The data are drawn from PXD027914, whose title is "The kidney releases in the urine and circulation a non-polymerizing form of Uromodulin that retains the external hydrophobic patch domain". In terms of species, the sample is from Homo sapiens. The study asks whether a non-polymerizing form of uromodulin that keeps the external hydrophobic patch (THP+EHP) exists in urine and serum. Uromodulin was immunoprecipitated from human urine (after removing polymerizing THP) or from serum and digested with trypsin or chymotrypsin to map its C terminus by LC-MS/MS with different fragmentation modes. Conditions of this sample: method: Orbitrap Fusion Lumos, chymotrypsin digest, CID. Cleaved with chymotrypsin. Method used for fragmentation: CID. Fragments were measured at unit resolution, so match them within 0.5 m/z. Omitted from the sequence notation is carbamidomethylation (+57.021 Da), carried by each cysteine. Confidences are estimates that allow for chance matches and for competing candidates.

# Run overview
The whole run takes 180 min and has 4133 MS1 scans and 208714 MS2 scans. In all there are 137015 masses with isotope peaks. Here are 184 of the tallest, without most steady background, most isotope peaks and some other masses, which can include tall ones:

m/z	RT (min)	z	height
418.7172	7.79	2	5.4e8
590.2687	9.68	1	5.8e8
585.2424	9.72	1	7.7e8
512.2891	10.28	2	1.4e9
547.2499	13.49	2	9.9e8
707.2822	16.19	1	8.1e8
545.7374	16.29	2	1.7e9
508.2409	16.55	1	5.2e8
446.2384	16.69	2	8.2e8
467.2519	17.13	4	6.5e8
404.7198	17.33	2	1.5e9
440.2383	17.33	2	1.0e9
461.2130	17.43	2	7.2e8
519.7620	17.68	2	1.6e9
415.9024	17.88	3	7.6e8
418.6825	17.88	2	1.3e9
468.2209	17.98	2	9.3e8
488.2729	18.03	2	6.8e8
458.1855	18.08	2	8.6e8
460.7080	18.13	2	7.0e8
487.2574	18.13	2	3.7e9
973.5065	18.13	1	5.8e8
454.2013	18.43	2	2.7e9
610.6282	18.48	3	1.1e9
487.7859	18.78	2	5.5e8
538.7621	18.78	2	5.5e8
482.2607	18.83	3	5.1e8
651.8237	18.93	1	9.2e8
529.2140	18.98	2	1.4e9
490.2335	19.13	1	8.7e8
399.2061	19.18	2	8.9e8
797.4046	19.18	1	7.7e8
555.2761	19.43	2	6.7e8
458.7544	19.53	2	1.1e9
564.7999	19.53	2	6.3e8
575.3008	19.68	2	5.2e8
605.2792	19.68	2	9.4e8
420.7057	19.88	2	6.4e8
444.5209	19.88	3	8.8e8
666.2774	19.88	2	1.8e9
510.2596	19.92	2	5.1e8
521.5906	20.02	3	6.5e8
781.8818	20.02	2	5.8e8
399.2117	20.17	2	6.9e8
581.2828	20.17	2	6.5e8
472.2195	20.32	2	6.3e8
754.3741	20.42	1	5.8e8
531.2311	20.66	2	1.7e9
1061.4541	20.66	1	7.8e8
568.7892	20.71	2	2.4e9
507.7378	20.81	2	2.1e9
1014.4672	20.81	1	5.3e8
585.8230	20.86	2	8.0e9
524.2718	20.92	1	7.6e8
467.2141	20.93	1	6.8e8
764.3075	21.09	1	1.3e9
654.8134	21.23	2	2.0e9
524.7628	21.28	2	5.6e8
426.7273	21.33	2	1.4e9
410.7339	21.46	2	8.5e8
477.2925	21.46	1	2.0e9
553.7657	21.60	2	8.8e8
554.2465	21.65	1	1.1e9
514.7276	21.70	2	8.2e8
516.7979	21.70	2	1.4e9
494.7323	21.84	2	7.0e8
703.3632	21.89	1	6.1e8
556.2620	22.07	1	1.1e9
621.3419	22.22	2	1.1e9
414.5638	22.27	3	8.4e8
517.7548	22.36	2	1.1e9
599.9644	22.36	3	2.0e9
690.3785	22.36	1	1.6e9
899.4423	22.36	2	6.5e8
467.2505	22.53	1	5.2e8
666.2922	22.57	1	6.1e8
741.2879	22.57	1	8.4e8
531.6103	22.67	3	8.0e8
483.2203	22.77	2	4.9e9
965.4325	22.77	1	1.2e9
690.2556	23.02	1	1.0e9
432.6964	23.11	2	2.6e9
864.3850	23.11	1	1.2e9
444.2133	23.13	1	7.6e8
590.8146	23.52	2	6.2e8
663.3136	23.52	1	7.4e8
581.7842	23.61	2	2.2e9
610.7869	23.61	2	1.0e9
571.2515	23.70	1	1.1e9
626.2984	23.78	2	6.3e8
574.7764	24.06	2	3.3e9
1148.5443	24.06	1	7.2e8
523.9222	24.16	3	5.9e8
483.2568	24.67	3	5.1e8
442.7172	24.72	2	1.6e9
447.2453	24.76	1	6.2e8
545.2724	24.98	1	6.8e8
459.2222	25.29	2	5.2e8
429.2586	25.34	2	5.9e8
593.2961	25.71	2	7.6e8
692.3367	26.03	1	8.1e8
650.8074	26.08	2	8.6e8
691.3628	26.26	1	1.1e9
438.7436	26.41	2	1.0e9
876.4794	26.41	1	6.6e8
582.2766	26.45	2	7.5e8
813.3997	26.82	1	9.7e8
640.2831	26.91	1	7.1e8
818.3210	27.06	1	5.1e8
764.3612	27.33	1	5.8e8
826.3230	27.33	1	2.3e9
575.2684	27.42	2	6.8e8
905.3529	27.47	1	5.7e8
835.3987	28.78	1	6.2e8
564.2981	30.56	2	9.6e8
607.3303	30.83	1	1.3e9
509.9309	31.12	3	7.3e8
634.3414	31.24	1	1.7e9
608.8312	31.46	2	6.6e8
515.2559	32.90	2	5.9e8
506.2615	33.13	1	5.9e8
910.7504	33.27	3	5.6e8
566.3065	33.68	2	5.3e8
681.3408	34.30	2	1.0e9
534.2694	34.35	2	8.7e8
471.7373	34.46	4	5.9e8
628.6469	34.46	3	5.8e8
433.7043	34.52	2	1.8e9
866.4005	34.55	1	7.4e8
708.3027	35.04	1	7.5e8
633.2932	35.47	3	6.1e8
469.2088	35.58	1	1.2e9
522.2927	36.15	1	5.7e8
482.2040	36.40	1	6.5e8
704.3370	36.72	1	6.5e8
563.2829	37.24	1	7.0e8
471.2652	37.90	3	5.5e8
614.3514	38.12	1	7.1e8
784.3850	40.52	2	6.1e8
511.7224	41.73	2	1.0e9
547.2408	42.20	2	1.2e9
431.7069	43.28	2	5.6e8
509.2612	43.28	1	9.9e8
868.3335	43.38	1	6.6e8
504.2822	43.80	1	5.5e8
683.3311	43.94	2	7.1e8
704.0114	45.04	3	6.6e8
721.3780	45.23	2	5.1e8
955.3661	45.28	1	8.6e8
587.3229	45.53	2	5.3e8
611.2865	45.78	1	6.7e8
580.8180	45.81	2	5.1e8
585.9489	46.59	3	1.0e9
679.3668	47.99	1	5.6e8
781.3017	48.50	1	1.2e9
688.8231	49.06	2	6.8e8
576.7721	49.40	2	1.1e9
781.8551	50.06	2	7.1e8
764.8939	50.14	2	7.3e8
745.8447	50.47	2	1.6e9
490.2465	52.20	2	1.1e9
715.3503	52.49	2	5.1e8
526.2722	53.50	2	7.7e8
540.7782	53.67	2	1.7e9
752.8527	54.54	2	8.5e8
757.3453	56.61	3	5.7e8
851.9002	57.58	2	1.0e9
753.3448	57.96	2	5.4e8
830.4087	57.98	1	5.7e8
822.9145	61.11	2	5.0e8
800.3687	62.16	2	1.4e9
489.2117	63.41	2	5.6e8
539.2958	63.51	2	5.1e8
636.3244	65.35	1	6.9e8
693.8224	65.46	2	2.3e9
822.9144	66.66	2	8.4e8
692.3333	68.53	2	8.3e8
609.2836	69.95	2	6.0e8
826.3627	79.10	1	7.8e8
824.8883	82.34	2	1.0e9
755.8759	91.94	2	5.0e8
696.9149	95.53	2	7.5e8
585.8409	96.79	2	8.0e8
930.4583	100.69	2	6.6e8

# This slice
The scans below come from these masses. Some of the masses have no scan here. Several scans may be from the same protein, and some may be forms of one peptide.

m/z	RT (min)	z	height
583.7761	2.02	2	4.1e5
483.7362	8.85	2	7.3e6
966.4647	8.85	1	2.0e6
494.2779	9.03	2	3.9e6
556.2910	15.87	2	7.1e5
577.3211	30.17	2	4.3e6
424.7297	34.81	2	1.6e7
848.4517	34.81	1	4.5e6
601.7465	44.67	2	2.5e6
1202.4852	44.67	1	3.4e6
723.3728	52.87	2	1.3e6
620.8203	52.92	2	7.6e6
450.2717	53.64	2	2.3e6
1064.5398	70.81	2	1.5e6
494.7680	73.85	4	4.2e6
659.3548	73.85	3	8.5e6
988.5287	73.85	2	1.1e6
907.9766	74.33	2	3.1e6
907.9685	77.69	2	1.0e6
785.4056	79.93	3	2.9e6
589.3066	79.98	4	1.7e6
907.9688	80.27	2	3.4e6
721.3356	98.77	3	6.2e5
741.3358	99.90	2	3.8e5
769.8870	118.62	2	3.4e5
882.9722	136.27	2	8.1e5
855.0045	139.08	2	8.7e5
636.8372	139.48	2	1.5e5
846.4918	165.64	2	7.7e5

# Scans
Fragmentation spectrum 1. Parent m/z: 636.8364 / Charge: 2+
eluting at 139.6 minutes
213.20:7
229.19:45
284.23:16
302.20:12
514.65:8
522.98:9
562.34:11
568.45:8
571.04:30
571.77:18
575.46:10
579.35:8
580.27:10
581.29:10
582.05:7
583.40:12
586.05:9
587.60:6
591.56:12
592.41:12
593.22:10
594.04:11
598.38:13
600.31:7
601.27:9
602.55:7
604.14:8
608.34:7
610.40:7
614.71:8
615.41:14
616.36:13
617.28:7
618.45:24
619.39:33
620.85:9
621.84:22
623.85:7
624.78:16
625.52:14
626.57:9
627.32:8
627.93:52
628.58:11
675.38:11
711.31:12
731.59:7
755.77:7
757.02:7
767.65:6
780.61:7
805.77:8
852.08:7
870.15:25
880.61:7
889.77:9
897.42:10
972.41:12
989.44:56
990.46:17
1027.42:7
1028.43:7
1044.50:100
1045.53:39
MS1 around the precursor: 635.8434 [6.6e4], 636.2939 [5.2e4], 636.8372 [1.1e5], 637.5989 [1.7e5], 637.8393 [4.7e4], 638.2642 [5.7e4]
Marked peaks: 229.19 y2 +PL | 562.34 y5 +DAF | 675.38 y6 +L | 989.44 y9 +PGC | 213.20 b2 +VL | 284.23 b3 +A | 598.38 b6 +PGC | 711.31 b7 +L | 897.42 b9 +DA | 1044.50 b10 +F | 580.27 b6-H2O | 627.93 parent-H2O^2+ | 990.46 y9 M+1 | 1045.53 b10 M+1
Leading candidate: VLAPGCLDAFPL [99%]
From: Glutathione S-transferase P (GSTP1, P09211)

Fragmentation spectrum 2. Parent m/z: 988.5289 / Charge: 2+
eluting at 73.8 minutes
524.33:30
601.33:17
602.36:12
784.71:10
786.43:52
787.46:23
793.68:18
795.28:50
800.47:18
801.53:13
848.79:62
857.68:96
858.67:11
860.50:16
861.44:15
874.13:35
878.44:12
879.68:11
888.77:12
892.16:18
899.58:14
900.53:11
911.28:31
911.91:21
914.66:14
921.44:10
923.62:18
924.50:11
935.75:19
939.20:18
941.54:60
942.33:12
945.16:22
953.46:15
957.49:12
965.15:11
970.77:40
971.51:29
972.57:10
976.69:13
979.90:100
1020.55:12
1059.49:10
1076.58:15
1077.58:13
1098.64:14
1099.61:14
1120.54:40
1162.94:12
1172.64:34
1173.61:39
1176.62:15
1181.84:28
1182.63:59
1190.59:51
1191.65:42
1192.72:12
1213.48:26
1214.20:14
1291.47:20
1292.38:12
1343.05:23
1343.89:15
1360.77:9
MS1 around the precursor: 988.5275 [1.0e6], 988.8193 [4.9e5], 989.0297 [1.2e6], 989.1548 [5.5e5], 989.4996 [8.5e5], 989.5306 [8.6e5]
Marked peaks: 786.43 y7 | 899.58 y8 +L | 970.77 y9 +A | 1098.64 y10 +K | 1360.77 y12 +YV | 888.77 y16^2+ | 878.44 b8 | 1190.59 b11 +KAL | 857.68 b16^2+ | 1059.49 b10-H2O | 1172.64 b11-H2O | 979.90 parent-H2O^2+ | 787.46 y7 M+1 | 1191.65 b11 M+1
Leading candidate: EAGKDDYVKALPGQLKPF [99%]
From: Glutathione S-transferase P (GSTP1, P09211)

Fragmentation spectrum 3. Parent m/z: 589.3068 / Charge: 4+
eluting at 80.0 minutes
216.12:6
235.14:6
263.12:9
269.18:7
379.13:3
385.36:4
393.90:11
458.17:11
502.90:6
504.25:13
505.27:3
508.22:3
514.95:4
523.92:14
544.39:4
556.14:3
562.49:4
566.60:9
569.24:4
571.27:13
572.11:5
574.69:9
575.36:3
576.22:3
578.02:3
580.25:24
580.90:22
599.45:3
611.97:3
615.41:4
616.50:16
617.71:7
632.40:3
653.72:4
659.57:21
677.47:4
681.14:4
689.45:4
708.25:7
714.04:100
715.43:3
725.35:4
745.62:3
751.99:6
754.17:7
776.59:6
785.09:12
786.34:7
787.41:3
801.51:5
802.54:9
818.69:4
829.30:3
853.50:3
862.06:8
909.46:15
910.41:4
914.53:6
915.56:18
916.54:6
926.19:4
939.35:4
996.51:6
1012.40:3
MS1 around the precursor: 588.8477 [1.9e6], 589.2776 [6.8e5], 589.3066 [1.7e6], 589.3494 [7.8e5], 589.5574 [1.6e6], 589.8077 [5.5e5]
Marked peaks: 263.12 y2 +PF | 504.25 y4 +LK | 632.40 y5 +Q | 689.45 y6 +G | 786.34 y7 +P | 393.90 y7^2+ | 599.45 y11^2+ | 616.50 y17^3+ | 659.57 y18^3+ +E | 714.04 y19^3+ +Y | 216.12 b2 +TN | 379.13 b3 +Y | 508.22 b4 +E | 785.09 b14^2+ | 523.92 b14^3+ | 862.06 b16^2+ +PG | 505.27 y4 M+1 | 787.41 y7 M+1
Leading candidate: TNYEAGKDDYVKALPGQLKPF [99%]
From: Glutathione S-transferase P (GSTP1, P09211)

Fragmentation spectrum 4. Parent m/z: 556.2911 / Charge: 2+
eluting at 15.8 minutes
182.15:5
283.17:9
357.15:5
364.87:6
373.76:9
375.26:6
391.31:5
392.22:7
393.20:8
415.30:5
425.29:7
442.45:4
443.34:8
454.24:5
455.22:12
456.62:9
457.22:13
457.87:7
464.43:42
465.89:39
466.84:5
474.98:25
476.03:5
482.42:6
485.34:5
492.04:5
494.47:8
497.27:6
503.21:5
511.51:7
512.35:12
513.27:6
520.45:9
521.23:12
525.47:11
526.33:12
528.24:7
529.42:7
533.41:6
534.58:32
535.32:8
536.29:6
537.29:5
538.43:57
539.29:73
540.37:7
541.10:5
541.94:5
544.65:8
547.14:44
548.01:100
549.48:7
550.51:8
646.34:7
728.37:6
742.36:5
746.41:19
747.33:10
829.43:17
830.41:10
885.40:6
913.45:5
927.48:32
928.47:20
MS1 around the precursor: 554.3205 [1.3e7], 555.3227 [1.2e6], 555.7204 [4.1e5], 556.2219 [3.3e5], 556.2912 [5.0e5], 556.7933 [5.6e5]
Marked peaks: 182.15 y1 +Y | 283.17 y2 +T | 742.36 y6 | 927.48 y8 +GK | 464.43 y8^2+ | 521.23 y9^2+ +I | 526.33 b5 | 829.43 b8 +SSE | 465.89 b9^2+ +T | 455.22 y8-H2O^2+ | 913.45 b9-NH3 | 547.14 parent-H2O^2+ | 830.41 b8 M+1 | 928.47 y8 M+1
Leading candidate: AIGKRSSETY [99%]
From: Fibroleukin (FGL2, Q14314)

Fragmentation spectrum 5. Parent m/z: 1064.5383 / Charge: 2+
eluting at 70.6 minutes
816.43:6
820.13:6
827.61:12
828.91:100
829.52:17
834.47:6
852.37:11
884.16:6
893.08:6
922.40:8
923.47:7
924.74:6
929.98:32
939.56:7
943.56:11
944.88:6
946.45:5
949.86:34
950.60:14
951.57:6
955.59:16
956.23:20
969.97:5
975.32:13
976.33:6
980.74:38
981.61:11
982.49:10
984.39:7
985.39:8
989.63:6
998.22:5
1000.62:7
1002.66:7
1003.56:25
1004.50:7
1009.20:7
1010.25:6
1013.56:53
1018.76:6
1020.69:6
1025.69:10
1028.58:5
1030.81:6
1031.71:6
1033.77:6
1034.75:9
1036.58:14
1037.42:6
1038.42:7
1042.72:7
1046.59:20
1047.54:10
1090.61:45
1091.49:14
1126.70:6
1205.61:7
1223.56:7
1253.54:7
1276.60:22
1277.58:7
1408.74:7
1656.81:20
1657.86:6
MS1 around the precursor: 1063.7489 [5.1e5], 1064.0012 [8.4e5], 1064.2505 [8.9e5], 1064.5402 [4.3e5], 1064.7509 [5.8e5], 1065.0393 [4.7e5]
Marked peaks: 1003.56 y9 | 1090.61 y10 +S | 1276.60 y12 +SV | 1656.81 y16 | 828.91 y16^2+ | 893.08 y17^2+ +Q | 943.56 y18^2+ +T | 852.37 b8 | 939.56 b9 +S | 1038.42 b10 +V | 985.39 y9-H2O | 834.47 b8-H2O | 922.40 b9-NH3 | 1205.61 b12-NH3 | 1004.50 y9 M+1 | 1091.49 y10 M+1 | 1277.58 y12 M+1 | 1657.86 y16 M+1
Leading candidate: ELTQPPSVSVSPGQTARITC [90%]
From: Immunoglobulin lambda variable 3-10 (IGLV3-10, A0A075B6K4) (or a close relative)

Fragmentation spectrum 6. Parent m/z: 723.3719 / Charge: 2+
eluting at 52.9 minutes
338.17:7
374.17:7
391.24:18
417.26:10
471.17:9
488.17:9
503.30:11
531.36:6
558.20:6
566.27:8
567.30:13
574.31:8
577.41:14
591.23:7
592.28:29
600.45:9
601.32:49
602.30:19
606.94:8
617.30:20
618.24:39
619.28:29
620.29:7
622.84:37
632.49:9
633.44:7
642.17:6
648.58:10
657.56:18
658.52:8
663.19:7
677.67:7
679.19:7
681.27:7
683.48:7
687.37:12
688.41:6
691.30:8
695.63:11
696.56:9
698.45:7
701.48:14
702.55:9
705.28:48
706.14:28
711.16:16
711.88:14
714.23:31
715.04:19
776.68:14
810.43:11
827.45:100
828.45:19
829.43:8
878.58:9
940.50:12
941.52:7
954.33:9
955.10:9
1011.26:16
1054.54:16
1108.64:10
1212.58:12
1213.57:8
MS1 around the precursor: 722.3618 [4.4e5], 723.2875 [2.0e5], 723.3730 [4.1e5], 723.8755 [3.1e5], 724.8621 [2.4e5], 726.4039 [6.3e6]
Marked peaks: 503.30 y5 | 617.30 y6 +N | 827.45 y8 +PI | 940.50 y9 +L | 1054.54 y10 +N | 577.41 y11^2+ +V | 619.28 b5 | 829.43 b7 +PI | 810.43 y8-NH3 | 374.17 b3-H2O | 488.17 b4-H2O | 601.32 b5-H2O | 698.45 b6-H2O | 591.23 a5 | 714.23 parent-H2O^2+ | 620.29 b5 M+1 | 828.45 y8 M+1 | 941.52 y9 M+1
Leading candidate: EYVNLPINGNGKQ [99%]
From: Glutathione S-transferase P (GSTP1, P09211)

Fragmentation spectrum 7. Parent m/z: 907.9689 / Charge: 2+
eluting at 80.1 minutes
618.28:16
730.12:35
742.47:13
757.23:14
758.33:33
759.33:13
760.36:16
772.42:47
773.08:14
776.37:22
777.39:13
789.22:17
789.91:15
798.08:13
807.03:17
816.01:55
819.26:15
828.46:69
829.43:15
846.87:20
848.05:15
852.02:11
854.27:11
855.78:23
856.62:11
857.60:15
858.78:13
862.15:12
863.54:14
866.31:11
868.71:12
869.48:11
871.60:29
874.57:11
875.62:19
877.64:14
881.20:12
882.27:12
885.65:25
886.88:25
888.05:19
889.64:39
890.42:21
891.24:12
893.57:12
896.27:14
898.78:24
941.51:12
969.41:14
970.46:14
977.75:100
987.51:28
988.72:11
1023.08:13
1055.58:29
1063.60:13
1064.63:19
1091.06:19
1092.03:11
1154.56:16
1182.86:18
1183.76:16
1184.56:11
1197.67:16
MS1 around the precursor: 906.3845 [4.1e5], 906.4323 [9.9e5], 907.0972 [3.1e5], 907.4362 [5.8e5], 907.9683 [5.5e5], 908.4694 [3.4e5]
Marked peaks: 618.28 y6 | 828.46 y8 +PI | 941.51 y9 +L | 1055.58 y10 +N | 1154.56 y11 +V | 772.42 y14^2+ +PEY | 816.01 y15^2+ +S | 760.36 b7 | 874.57 b8 +N | 987.51 b9 +L | 1197.67 b11 +PI | 742.47 b7-H2O | 970.46 b9-NH3 | 829.43 y8 M+1
Leading candidate: LASPEYVNLPINGN(+0.98)GKQ [45%]; else LASPEYVNLPIN(+0.98)GNGKQ [30%]; else LASPEYVNLPINGNGKQ(+0.98) [5%]
Too few site-determining ions to place the modification firmly.
From: Glutathione S-transferase P (GSTP1, P09211)

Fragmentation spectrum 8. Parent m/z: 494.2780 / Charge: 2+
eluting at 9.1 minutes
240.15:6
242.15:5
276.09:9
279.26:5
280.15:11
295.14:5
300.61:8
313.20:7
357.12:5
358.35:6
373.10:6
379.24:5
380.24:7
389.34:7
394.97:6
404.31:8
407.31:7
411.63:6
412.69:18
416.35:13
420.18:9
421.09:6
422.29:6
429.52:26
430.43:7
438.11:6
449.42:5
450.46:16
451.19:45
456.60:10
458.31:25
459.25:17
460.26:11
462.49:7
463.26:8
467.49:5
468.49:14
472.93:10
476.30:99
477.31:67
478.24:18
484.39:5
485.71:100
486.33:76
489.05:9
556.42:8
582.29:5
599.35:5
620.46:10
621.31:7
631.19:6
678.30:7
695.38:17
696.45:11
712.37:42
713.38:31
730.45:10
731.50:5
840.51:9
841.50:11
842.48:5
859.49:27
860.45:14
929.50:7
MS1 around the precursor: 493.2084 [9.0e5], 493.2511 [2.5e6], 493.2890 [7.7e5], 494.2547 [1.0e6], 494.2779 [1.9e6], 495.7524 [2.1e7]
Marked peaks: 276.09 y2 +KE | 389.34 y3 +L | 730.45 y6 +VQN | 859.49 y7 +E | 599.35 b5 | 712.37 b6 +L | 840.51 b7 +K | 841.50 y7-H2O | 240.15 b2-H2O | 582.29 b5-NH3 | 695.38 b6-NH3 | 485.71 parent-H2O^2+ | 731.50 y6 M+1 | 860.45 y7 M+1
Leading candidate: KEVQNLKE [99%]
From: Fibroleukin (FGL2, Q14314)

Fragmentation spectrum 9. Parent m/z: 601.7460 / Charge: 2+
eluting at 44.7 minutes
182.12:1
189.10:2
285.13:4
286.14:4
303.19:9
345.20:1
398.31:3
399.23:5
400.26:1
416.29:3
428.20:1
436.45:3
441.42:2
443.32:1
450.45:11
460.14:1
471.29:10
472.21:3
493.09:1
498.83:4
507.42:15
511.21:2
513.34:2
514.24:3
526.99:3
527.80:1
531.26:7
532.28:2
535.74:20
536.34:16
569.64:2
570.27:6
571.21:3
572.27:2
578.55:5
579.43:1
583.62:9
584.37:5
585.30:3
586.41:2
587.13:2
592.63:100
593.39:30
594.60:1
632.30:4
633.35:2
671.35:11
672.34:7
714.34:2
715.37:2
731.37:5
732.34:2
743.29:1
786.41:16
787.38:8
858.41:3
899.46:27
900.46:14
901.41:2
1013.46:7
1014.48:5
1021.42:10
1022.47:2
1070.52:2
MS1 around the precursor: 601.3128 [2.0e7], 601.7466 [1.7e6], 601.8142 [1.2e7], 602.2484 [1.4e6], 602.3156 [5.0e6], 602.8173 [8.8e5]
Marked peaks: 345.20 y2 +YY | 531.26 y4 +AD | 858.41 b8 | 1021.42 b9 +Y | 592.63 parent-H2O^2+ | 532.28 y4 M+1 | 1022.47 b9 M+1
Leading candidate: VQAEDEADYY [85%]

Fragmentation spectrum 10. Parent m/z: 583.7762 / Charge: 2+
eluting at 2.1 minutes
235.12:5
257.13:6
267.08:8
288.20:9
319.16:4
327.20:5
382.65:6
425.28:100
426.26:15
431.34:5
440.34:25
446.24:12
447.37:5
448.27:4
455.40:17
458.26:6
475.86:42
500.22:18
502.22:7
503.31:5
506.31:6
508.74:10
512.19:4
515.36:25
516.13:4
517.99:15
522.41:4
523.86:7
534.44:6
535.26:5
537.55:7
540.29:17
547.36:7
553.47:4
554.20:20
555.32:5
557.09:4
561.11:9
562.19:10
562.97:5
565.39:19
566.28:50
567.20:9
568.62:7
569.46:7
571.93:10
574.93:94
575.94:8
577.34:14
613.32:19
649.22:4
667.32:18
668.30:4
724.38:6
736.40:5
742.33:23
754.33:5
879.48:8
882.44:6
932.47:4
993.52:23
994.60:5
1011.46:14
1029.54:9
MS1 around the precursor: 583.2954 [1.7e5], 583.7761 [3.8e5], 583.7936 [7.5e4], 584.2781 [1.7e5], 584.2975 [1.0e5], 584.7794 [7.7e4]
Marked peaks: 500.22 y4 | 613.32 y5 +I | 742.33 y6 +E | 879.48 y7 +H | 440.34 y7^2+ | 475.86 y8^2+ +A | 540.29 y9^2+ +E | 288.20 b3 +SEA | 425.28 b4 +H | 554.20 b5 +E | 667.32 b6 +I | 754.33 b7 +S | 882.44 b8 +K | 1011.46 b9 +E | 267.08 y2-H2O | 724.38 y6-H2O | 932.47 y8-H2O | 649.22 b6-H2O | 736.40 b7-H2O | 993.52 b9-H2O | 574.93 parent-H2O^2+ | 426.26 b4 M+1 | 555.32 b5 M+1 | 668.30 b6 M+1 | 994.60 b9-H2O M+1
Leading candidate: SEAHEISKEH [99%]
From: 14-3-3 protein gamma (YWHAG, P61981)

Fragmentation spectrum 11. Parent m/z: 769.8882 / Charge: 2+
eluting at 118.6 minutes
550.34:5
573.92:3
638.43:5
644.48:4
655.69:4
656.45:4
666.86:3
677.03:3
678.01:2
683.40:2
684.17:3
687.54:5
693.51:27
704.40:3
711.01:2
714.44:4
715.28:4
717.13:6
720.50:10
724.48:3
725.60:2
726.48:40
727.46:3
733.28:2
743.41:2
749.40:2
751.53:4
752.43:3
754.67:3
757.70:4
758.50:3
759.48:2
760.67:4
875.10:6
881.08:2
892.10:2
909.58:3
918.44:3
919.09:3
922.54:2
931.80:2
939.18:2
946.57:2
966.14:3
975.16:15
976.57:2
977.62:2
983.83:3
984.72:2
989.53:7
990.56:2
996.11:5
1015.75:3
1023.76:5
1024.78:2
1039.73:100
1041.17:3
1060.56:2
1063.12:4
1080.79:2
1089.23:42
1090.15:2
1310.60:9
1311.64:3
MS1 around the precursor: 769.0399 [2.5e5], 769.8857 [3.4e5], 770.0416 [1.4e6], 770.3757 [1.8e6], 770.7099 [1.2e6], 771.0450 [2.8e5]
Compared with scan 1, this peptide measures about 266.10 Da heavier. The peaks in common include that scan's y9. Shifted by that mass: scan 1's b3 to 550.34 (b5 here), b7 to 977.62 (b9 here), b10 to 1310.60 (b12 here).
Marked peaks: 989.53 y9 | 1060.56 y10 +A | 550.34 b5 | 704.40 b7 +PG | 977.62 b9 +CL | 1310.60 b12 +DAF | 990.56 y9 M+1 | 1311.64 b12 M+1
Leading candidate: HEVLAPGCLDAFPL [60%]
From: Glutathione S-transferase P (GSTP1, P09211), if the peptide is right

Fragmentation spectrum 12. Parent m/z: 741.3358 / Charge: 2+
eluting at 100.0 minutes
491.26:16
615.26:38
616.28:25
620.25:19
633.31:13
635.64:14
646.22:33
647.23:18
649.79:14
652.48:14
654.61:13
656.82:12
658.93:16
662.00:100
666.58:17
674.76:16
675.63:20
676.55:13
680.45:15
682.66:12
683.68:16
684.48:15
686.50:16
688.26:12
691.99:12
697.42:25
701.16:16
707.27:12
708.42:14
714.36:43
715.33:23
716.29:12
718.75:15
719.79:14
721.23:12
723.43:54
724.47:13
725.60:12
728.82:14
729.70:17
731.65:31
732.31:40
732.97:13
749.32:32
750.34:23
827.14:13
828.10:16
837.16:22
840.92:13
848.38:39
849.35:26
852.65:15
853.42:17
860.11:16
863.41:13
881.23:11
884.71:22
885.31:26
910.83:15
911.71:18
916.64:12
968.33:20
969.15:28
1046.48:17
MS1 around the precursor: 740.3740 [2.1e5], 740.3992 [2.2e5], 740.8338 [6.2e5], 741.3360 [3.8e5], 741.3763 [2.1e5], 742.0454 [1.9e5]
Marked peaks: 491.26 y4 | 620.25 y5 +E | 749.32 y6 +E | 848.38 y7 +V | 633.31 b5 | 615.26 b5-H2O | 714.36 b6-H2O | 731.65 parent-H2O^2+ | 849.35 y7 M+1
Leading candidate: EFENLVEETSHF with an M+1 precursor [90%]
From: Glypican-6 (GPC6, Q9Y625)

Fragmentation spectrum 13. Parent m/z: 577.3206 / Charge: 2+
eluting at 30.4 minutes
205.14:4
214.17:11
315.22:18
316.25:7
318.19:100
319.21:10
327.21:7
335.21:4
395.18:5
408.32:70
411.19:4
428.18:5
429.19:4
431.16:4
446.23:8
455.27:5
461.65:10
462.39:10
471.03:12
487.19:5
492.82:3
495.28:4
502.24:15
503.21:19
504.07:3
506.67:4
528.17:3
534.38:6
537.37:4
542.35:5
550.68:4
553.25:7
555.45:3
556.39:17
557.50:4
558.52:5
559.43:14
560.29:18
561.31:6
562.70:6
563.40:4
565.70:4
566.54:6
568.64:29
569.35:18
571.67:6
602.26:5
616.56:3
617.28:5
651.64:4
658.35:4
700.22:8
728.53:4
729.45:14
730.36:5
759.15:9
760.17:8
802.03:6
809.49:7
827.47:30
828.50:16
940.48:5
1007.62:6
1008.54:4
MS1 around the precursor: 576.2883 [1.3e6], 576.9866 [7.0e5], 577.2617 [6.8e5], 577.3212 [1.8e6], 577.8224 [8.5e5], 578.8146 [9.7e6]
Relative to scan 6, the neutral mass is about 292.10 Da lighter. Recurring here: that scan's y5, y6, y8 and y9. Shifted by that mass: that scan's b5 to 327.21 (b3 here), b7 to 537.37 (b5 here).
Marked peaks: 446.23 y4 | 503.21 y5 +G | 617.28 y6 +N | 827.47 y8 +PI | 940.48 y9 +L | 471.03 y9^2+ | 214.17 b2 +VN | 327.21 b3 +L | 537.37 b5 +PI | 1007.62 b10 | 315.22 y3-NH3 | 568.64 parent-H2O^2+ | 504.07 y5 M+1 | 828.50 y8 M+1 | 1008.54 b10 M+1
Leading candidate: VNLPINGNGKQ [99%]
From: Glutathione S-transferase P (GSTP1, P09211)

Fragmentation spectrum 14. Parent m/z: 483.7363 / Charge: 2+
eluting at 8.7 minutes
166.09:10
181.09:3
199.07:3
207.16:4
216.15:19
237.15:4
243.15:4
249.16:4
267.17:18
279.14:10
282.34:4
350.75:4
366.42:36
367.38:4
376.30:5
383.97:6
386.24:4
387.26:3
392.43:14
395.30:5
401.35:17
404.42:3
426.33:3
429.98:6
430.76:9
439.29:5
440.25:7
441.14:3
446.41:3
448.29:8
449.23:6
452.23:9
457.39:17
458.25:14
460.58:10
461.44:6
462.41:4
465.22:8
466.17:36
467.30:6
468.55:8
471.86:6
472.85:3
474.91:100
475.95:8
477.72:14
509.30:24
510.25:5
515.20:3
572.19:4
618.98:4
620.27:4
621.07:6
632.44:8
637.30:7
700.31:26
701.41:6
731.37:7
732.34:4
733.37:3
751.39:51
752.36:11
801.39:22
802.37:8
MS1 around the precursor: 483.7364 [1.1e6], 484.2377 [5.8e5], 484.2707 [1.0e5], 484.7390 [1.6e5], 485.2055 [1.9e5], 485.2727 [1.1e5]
Marked peaks: 166.09 y1 +F | 267.17 y2 +T | 395.30 y3 +K | 452.23 y4 +G | 509.30 y5 +G | 637.30 y6 +Q | 751.39 y7 +N | 216.15 b2 +SQ | 458.25 b4 +NQ | 515.20 b5 +G | 572.19 b6 +G | 700.31 b7 +K | 801.39 b8 +T | 401.35 b8^2+ | 249.16 y2-H2O | 620.27 y6-NH3 | 199.07 b2-NH3 | 474.91 parent-H2O^2+ | 510.25 y5 M+1 | 701.41 b7 M+1 | 752.36 y7 M+1 | 802.37 b8 M+1
Leading candidate: SQNQGGKTF [99%]
From: Glutathione S-transferase P (GSTP1, P09211)

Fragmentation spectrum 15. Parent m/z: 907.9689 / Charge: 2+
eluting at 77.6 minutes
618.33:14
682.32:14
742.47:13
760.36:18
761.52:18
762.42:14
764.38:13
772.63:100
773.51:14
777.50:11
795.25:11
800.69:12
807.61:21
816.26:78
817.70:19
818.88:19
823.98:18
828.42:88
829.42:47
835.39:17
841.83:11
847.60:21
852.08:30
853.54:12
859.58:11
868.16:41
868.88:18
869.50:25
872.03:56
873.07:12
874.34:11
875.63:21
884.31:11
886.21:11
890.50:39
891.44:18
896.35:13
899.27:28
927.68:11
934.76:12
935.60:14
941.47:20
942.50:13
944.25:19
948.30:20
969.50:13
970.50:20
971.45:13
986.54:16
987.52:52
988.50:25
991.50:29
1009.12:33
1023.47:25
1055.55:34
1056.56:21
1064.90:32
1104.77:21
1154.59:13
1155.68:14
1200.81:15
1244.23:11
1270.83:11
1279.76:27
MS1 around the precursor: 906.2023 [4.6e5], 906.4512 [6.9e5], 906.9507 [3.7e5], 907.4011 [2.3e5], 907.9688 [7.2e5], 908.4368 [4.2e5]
Marked peaks: 618.33 y6 | 828.42 y8 +PI | 941.47 y9 +L | 1055.55 y10 +N | 1154.59 y11 +V | 772.63 y14^2+ +PEY | 816.26 y15^2+ +S | 760.36 b7 | 874.34 b8 +N | 987.52 b9 +L | 742.47 b7-H2O | 969.50 b9-H2O | 970.50 b9-NH3 | 829.42 y8 M+1 | 942.50 y9 M+1 | 971.45 b9-NH3 M+1 | 988.50 b9 M+1 | 1056.56 y10 M+1
Leading candidate: LASPEYVNLPINGN(+0.98)GKQ [45%]; else LASPEYVNLPIN(+0.98)GNGKQ [35%]; else LASPEYVNLPINGNGKQ(+0.98) [10%]
Too few site-determining ions to place the modification firmly.
From: Glutathione S-transferase P (GSTP1, P09211)

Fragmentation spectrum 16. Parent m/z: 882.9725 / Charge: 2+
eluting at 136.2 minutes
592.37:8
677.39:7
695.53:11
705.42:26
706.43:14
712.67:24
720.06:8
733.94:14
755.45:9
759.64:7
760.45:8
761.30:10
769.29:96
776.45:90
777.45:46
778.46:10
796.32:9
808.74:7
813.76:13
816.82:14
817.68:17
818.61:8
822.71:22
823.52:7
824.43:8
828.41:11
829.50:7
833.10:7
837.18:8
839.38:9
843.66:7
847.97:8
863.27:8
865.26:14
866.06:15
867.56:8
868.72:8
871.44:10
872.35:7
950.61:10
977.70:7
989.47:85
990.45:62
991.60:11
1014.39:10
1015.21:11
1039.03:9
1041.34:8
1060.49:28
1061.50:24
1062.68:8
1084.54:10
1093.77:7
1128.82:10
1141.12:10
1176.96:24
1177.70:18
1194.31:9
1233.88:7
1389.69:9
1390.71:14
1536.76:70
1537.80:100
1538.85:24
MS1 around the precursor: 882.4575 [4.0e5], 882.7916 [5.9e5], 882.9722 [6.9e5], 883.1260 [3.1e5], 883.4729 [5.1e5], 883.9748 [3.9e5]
Relative to scan 1, the neutral mass is about 492.27 Da heavier. Recurring here: scan 1's y9. Shifted by that mass: that scan's b2 to 705.42 (b6 here), b3 to 776.45 (b7 here), b9 to 1389.69 (b13 here), b10 to 1536.76 (b14 here).
Marked peaks: 989.47 y9 | 1060.49 y10 +A | 592.37 b5 | 705.42 b6 +L | 776.45 b7 +A | 1389.69 b13 | 695.53 b13^2+ | 1536.76 b14 +F | 677.39 a6 | 706.43 b6 M+1 | 777.45 b7 M+1 | 990.45 y9 M+1 | 1061.50 y10 M+1
Leading candidate: LIHEVLAPGCLDAFPL [90%]
From: Glutathione S-transferase P (GSTP1, P09211)

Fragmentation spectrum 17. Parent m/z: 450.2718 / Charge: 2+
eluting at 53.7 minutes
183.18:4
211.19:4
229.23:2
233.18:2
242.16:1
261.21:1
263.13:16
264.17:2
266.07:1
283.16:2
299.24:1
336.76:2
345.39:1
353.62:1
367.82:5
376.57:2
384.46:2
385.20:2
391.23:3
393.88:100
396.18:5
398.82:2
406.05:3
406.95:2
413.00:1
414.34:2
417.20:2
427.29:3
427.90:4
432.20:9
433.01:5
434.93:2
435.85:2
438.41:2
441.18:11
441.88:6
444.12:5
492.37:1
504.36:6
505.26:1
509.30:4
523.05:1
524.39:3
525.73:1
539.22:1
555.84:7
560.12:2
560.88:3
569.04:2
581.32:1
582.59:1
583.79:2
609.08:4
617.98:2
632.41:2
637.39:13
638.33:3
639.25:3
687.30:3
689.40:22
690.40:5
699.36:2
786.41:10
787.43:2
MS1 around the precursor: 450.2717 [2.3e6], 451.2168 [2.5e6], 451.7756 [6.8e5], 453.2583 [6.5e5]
Compared with scan 3, the neutral mass is about 1454.67 Da lighter. The peaks in common include scan 3's y2, y4, y6, y7 and y7^2+.
Marked peaks: 263.13 y2 +PF | 391.23 y3 +K | 504.36 y4 +L | 689.40 y6 +GQ | 786.41 y7 +P | 393.88 y7^2+ | 211.19 b2 +LP | 396.18 b4 +GQ | 509.30 b5 +L | 637.39 b6 +K | 183.18 a2 | 441.18 parent-H2O^2+ | 505.26 y4 M+1 | 638.33 b6 M+1 | 690.40 y6 M+1 | 787.43 y7 M+1
Leading candidate: LPGQLKPF [99%]
From: Glutathione S-transferase P (GSTP1, P09211)

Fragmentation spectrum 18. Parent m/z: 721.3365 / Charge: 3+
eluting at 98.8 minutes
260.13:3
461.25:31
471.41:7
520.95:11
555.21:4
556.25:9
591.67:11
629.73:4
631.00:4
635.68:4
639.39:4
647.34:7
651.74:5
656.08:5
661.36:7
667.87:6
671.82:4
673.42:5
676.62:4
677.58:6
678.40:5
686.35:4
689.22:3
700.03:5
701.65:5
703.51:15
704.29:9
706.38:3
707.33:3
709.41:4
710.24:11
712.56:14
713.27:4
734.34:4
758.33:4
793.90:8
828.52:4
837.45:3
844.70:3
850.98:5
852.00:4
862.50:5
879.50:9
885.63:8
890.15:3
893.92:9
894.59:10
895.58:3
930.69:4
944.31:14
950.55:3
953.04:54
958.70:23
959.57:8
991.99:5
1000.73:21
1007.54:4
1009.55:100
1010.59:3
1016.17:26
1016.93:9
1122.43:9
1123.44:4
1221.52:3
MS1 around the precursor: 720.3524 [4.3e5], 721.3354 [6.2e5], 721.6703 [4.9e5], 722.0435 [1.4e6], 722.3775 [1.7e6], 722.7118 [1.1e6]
Marked peaks: 647.34 y6 | 1122.43 y10 | 1221.52 y11 +V | 686.35 b6 | 828.52 b8 +AA | 520.95 b10^2+ +LV | 758.33 b14^2+ | 893.92 b17^2+ +DGV | 958.70 b18^2+ +E | 1016.17 b19^2+ +D | 1123.44 y10 M+1
Leading candidate: GKDQQEAALVDM(+15.99)VNDGVEDL [99%]
From: Glutathione S-transferase P (GSTP1, P09211)

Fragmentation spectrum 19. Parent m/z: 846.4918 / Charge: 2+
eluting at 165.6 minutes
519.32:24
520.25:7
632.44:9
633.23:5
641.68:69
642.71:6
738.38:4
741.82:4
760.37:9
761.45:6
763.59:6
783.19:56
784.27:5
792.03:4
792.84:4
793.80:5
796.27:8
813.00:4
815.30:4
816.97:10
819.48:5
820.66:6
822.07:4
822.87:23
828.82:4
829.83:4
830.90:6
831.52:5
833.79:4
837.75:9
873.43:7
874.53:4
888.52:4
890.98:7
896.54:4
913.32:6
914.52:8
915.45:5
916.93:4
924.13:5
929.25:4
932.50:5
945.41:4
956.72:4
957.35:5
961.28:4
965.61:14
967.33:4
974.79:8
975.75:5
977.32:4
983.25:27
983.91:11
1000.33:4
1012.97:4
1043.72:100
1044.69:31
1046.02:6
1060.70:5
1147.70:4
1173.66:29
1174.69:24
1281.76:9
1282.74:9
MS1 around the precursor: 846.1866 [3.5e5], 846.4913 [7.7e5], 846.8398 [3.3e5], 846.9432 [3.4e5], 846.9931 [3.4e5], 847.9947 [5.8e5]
Marked peaks: 519.32 y4 | 632.44 y5 +L | 760.37 y6 +Q | 873.43 y7 +I | 1281.76 y11 | 641.68 y11^2+ | 819.48 b8 | 932.50 b9 +I | 1060.70 b10 +Q | 1173.66 b11 +L | 914.52 b9-H2O | 1043.72 b10-NH3 | 837.75 parent-H2O^2+ | 520.25 y4 M+1 | 761.45 y6 M+1 | 874.53 y7 M+1 | 1044.69 b10-NH3 M+1 | 1174.69 b11 M+1 | 1282.74 y11 M+1
Leading candidate: (-17.03)-QVSLPPLTIQLPKQF [99%]
From: Fibroleukin (FGL2, Q14314)

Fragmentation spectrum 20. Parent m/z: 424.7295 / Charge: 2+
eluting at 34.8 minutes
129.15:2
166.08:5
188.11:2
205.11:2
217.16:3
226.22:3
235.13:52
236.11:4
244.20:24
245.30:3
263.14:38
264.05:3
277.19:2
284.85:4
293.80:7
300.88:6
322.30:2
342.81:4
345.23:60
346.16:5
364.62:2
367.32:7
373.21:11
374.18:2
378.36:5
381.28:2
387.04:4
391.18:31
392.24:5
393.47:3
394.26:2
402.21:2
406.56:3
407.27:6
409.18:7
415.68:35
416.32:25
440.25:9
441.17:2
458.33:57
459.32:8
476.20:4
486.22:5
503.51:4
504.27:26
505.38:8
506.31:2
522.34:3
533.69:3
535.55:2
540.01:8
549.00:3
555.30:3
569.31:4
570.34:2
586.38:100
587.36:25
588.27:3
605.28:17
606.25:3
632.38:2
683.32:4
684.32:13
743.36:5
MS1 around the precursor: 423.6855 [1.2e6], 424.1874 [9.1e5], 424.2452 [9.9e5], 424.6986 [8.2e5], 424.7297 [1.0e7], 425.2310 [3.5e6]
Marked peaks: 166.08 y1 +F | 263.14 y2 +P | 391.18 y3 +K | 504.27 y4 +L | 632.38 y5 +Q | 217.16 b2 +TD | 345.23 b3 +Q | 458.33 b4 +L | 586.38 b5 +K | 683.32 b6 +P | 373.21 y3-H2O | 440.25 b4-H2O | 569.31 b5-NH3 | 415.68 parent-H2O^2+ | 392.24 y3 M+1 | 459.32 b4 M+1 | 505.38 y4 M+1 | 587.36 b5 M+1
Leading candidate: TDQLKPF [95%]
From: Glypican-6 (GPC6, Q9Y625)

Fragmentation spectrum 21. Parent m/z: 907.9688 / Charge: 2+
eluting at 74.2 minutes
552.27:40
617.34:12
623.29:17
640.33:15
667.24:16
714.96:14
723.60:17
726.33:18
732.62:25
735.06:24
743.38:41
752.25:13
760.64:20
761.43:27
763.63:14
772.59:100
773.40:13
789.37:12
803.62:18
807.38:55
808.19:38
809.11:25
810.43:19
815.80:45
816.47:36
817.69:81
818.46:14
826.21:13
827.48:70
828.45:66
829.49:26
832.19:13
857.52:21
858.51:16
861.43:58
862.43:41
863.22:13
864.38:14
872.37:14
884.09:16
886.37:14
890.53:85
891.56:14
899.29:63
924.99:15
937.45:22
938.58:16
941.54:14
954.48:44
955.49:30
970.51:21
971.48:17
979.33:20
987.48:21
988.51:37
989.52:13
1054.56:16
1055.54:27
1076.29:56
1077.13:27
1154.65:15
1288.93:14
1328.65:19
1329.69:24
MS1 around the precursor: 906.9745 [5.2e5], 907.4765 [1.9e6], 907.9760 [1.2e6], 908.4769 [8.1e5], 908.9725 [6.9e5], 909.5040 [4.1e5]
Marked peaks: 617.34 y6 | 827.48 y8 +PI | 1055.54 y10 +N(+0.98)L | 1154.65 y11 +V | 772.59 y14^2+ +PEY | 815.80 y15^2+ +S | 988.51 b9 | 810.43 y8-NH3 | 970.51 b9-H2O | 899.29 parent-H2O^2+ | 989.52 b9 M+1
Leading candidate: LASPEYVN(+0.98)LPINGNGKQ [40%]; else LASPEYVNLPIN(+0.98)GNGKQ [15%]; else LASPEYVNLPINGN(+0.98)GKQ [15%]
Too few site-determining ions to place the modification firmly.
From: Glutathione S-transferase P (GSTP1, P09211), if the peptide is right

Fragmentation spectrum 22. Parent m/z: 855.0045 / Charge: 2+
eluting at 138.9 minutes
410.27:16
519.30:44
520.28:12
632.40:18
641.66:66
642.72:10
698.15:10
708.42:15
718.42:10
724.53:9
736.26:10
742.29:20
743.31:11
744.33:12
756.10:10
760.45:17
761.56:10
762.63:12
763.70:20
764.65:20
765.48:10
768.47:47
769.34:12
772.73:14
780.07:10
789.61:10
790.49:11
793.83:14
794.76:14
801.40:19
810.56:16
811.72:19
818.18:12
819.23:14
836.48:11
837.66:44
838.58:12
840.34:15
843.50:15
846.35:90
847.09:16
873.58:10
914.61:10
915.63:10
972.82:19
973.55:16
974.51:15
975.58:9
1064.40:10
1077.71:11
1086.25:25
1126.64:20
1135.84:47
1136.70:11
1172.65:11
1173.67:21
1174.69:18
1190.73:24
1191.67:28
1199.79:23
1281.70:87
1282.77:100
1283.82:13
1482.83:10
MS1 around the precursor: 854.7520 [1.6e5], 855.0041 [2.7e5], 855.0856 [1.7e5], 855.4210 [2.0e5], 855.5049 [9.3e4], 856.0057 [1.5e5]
Against scan 19, the neutral mass is about 17.03 Da heavier. Recurring here: scan 19's y4, y5, y6, y7, y11 and y11^2+. Moved by the same mass: that scan's b8 to 836.48, b10 to 1077.71, b11 to 1190.73.
Marked peaks: 519.30 y4 | 632.40 y5 +L | 760.45 y6 +Q | 873.58 y7 +I | 1281.70 y11 | 641.66 y11^2+ | 698.15 y12^2+ +L | 836.48 b8 | 1077.71 b10 +IQ | 1190.73 b11 +L | 410.27 b4-H2O | 718.42 b7-NH3 | 1172.65 b11-H2O | 1173.67 b11-NH3 | 846.35 parent-H2O^2+ | 520.28 y4 M+1 | 761.56 y6 M+1 | 1174.69 b11-NH3 M+1
Leading candidate: QVSLPPLTIQLPKQF [99%]
From: Fibroleukin (FGL2, Q14314)

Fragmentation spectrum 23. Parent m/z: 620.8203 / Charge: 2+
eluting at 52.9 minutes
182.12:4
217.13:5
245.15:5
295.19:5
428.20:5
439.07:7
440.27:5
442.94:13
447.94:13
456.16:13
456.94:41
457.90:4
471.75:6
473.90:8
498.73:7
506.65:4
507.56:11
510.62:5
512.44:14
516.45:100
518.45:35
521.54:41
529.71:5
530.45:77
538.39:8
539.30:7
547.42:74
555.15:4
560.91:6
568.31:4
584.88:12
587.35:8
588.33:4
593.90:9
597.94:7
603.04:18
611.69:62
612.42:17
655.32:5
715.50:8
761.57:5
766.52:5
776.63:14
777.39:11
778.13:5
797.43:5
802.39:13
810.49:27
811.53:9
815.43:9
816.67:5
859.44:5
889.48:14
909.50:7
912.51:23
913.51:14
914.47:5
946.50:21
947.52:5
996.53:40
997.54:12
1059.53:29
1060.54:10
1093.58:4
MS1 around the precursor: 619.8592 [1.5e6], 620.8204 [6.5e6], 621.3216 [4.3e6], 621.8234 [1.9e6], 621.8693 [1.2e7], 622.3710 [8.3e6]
Marked peaks: 182.12 y1 +Y | 295.19 y2 +L | 810.49 y7 | 909.50 y8 +V | 996.53 y9 +S | 498.73 y9^2+ | 1093.58 y10 +P | 547.42 y10^2+ | 245.15 b2 +FP | 587.35 b5 +SVR | 715.50 b6 +Q | 802.39 b7 +S | 889.48 b8 +S | 946.50 b9 +G | 473.90 b9^2+ | 1059.53 b10 +L | 530.45 b10^2+ | 217.13 a2 | 611.69 parent-H2O^2+ | 588.33 b5 M+1 | 811.53 y7 M+1 | 947.52 b9 M+1 | 997.54 y9 M+1 | 1060.54 b10 M+1
Leading candidate: FPSVRQSSGLY [99%]

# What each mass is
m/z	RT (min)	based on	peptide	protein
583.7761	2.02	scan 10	SEAHEISKEH	YWHAG
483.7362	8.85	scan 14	SQNQGGKTF	GSTP1
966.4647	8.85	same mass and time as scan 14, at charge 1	SQNQGGKTF	GSTP1
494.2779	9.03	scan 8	KEVQNLKE	FGL2
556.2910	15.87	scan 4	AIGKRSSETY	FGL2
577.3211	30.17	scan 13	VNLPINGNGKQ	GSTP1
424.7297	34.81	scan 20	TDQLKPF	GPC6
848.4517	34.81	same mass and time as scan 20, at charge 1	TDQLKPF	GPC6
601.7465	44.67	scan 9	VQAEDEADYY	-
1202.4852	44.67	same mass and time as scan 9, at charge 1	VQAEDEADYY	-
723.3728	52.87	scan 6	EYVNLPINGNGKQ	GSTP1
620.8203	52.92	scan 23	FPSVRQSSGLY	-
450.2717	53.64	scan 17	LPGQLKPF	GSTP1
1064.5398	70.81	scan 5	ELTQPPSVSVSPGQTARITC	IGLV3-10 (or a close relative)
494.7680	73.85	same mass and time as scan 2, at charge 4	EAGKDDYVKALPGQLKPF	GSTP1
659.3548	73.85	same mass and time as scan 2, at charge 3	EAGKDDYVKALPGQLKPF	GSTP1
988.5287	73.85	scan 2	EAGKDDYVKALPGQLKPF	GSTP1
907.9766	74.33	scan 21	LASPEYVN(+0.98)LPINGNGKQ (only a guess)	GSTP1, if the peptide is right
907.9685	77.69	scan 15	LASPEYVNLPINGN(+0.98)GKQ (site uncertain)	GSTP1
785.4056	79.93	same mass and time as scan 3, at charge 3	TNYEAGKDDYVKALPGQLKPF	GSTP1
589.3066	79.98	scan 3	TNYEAGKDDYVKALPGQLKPF	GSTP1
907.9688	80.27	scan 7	LASPEYVNLPINGN(+0.98)GKQ (site uncertain)	GSTP1
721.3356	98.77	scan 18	GKDQQEAALVDM(+15.99)VNDGVEDL	GSTP1
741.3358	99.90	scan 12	EFENLVEETSHF with an M+1 precursor	GPC6
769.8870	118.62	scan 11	HEVLAPGCLDAFPL (uncertain)	GSTP1, if the peptide is right
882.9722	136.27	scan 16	LIHEVLAPGCLDAFPL	GSTP1
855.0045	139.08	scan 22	QVSLPPLTIQLPKQF	FGL2
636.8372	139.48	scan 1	VLAPGCLDAFPL	GSTP1
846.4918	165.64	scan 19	(-17.03)-QVSLPPLTIQLPKQF	FGL2

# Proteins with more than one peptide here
- Scans 1, 2, 3, 6, 7, 13, 14, 15, 16, 17 and 18: 10 peptides of Glutathione S-transferase P (GSTP1, P09211). These scans cover residues 81-100, 110-130, 135-143, 161-176 and 194-210 of its 210 residues. Scans 11 and 21 may belong here too.
- Scans 4, 8, 19 and 22: 3 peptides of Fibroleukin (FGL2, Q14314). These scans cover residues 58-72, 80-87 and 218-227 of its 439 residues.
- Scans 12 and 20: 2 peptides of Glypican-6 (GPC6, Q9Y625). These scans cover residues 82-93 and 194-200 of its 555 residues.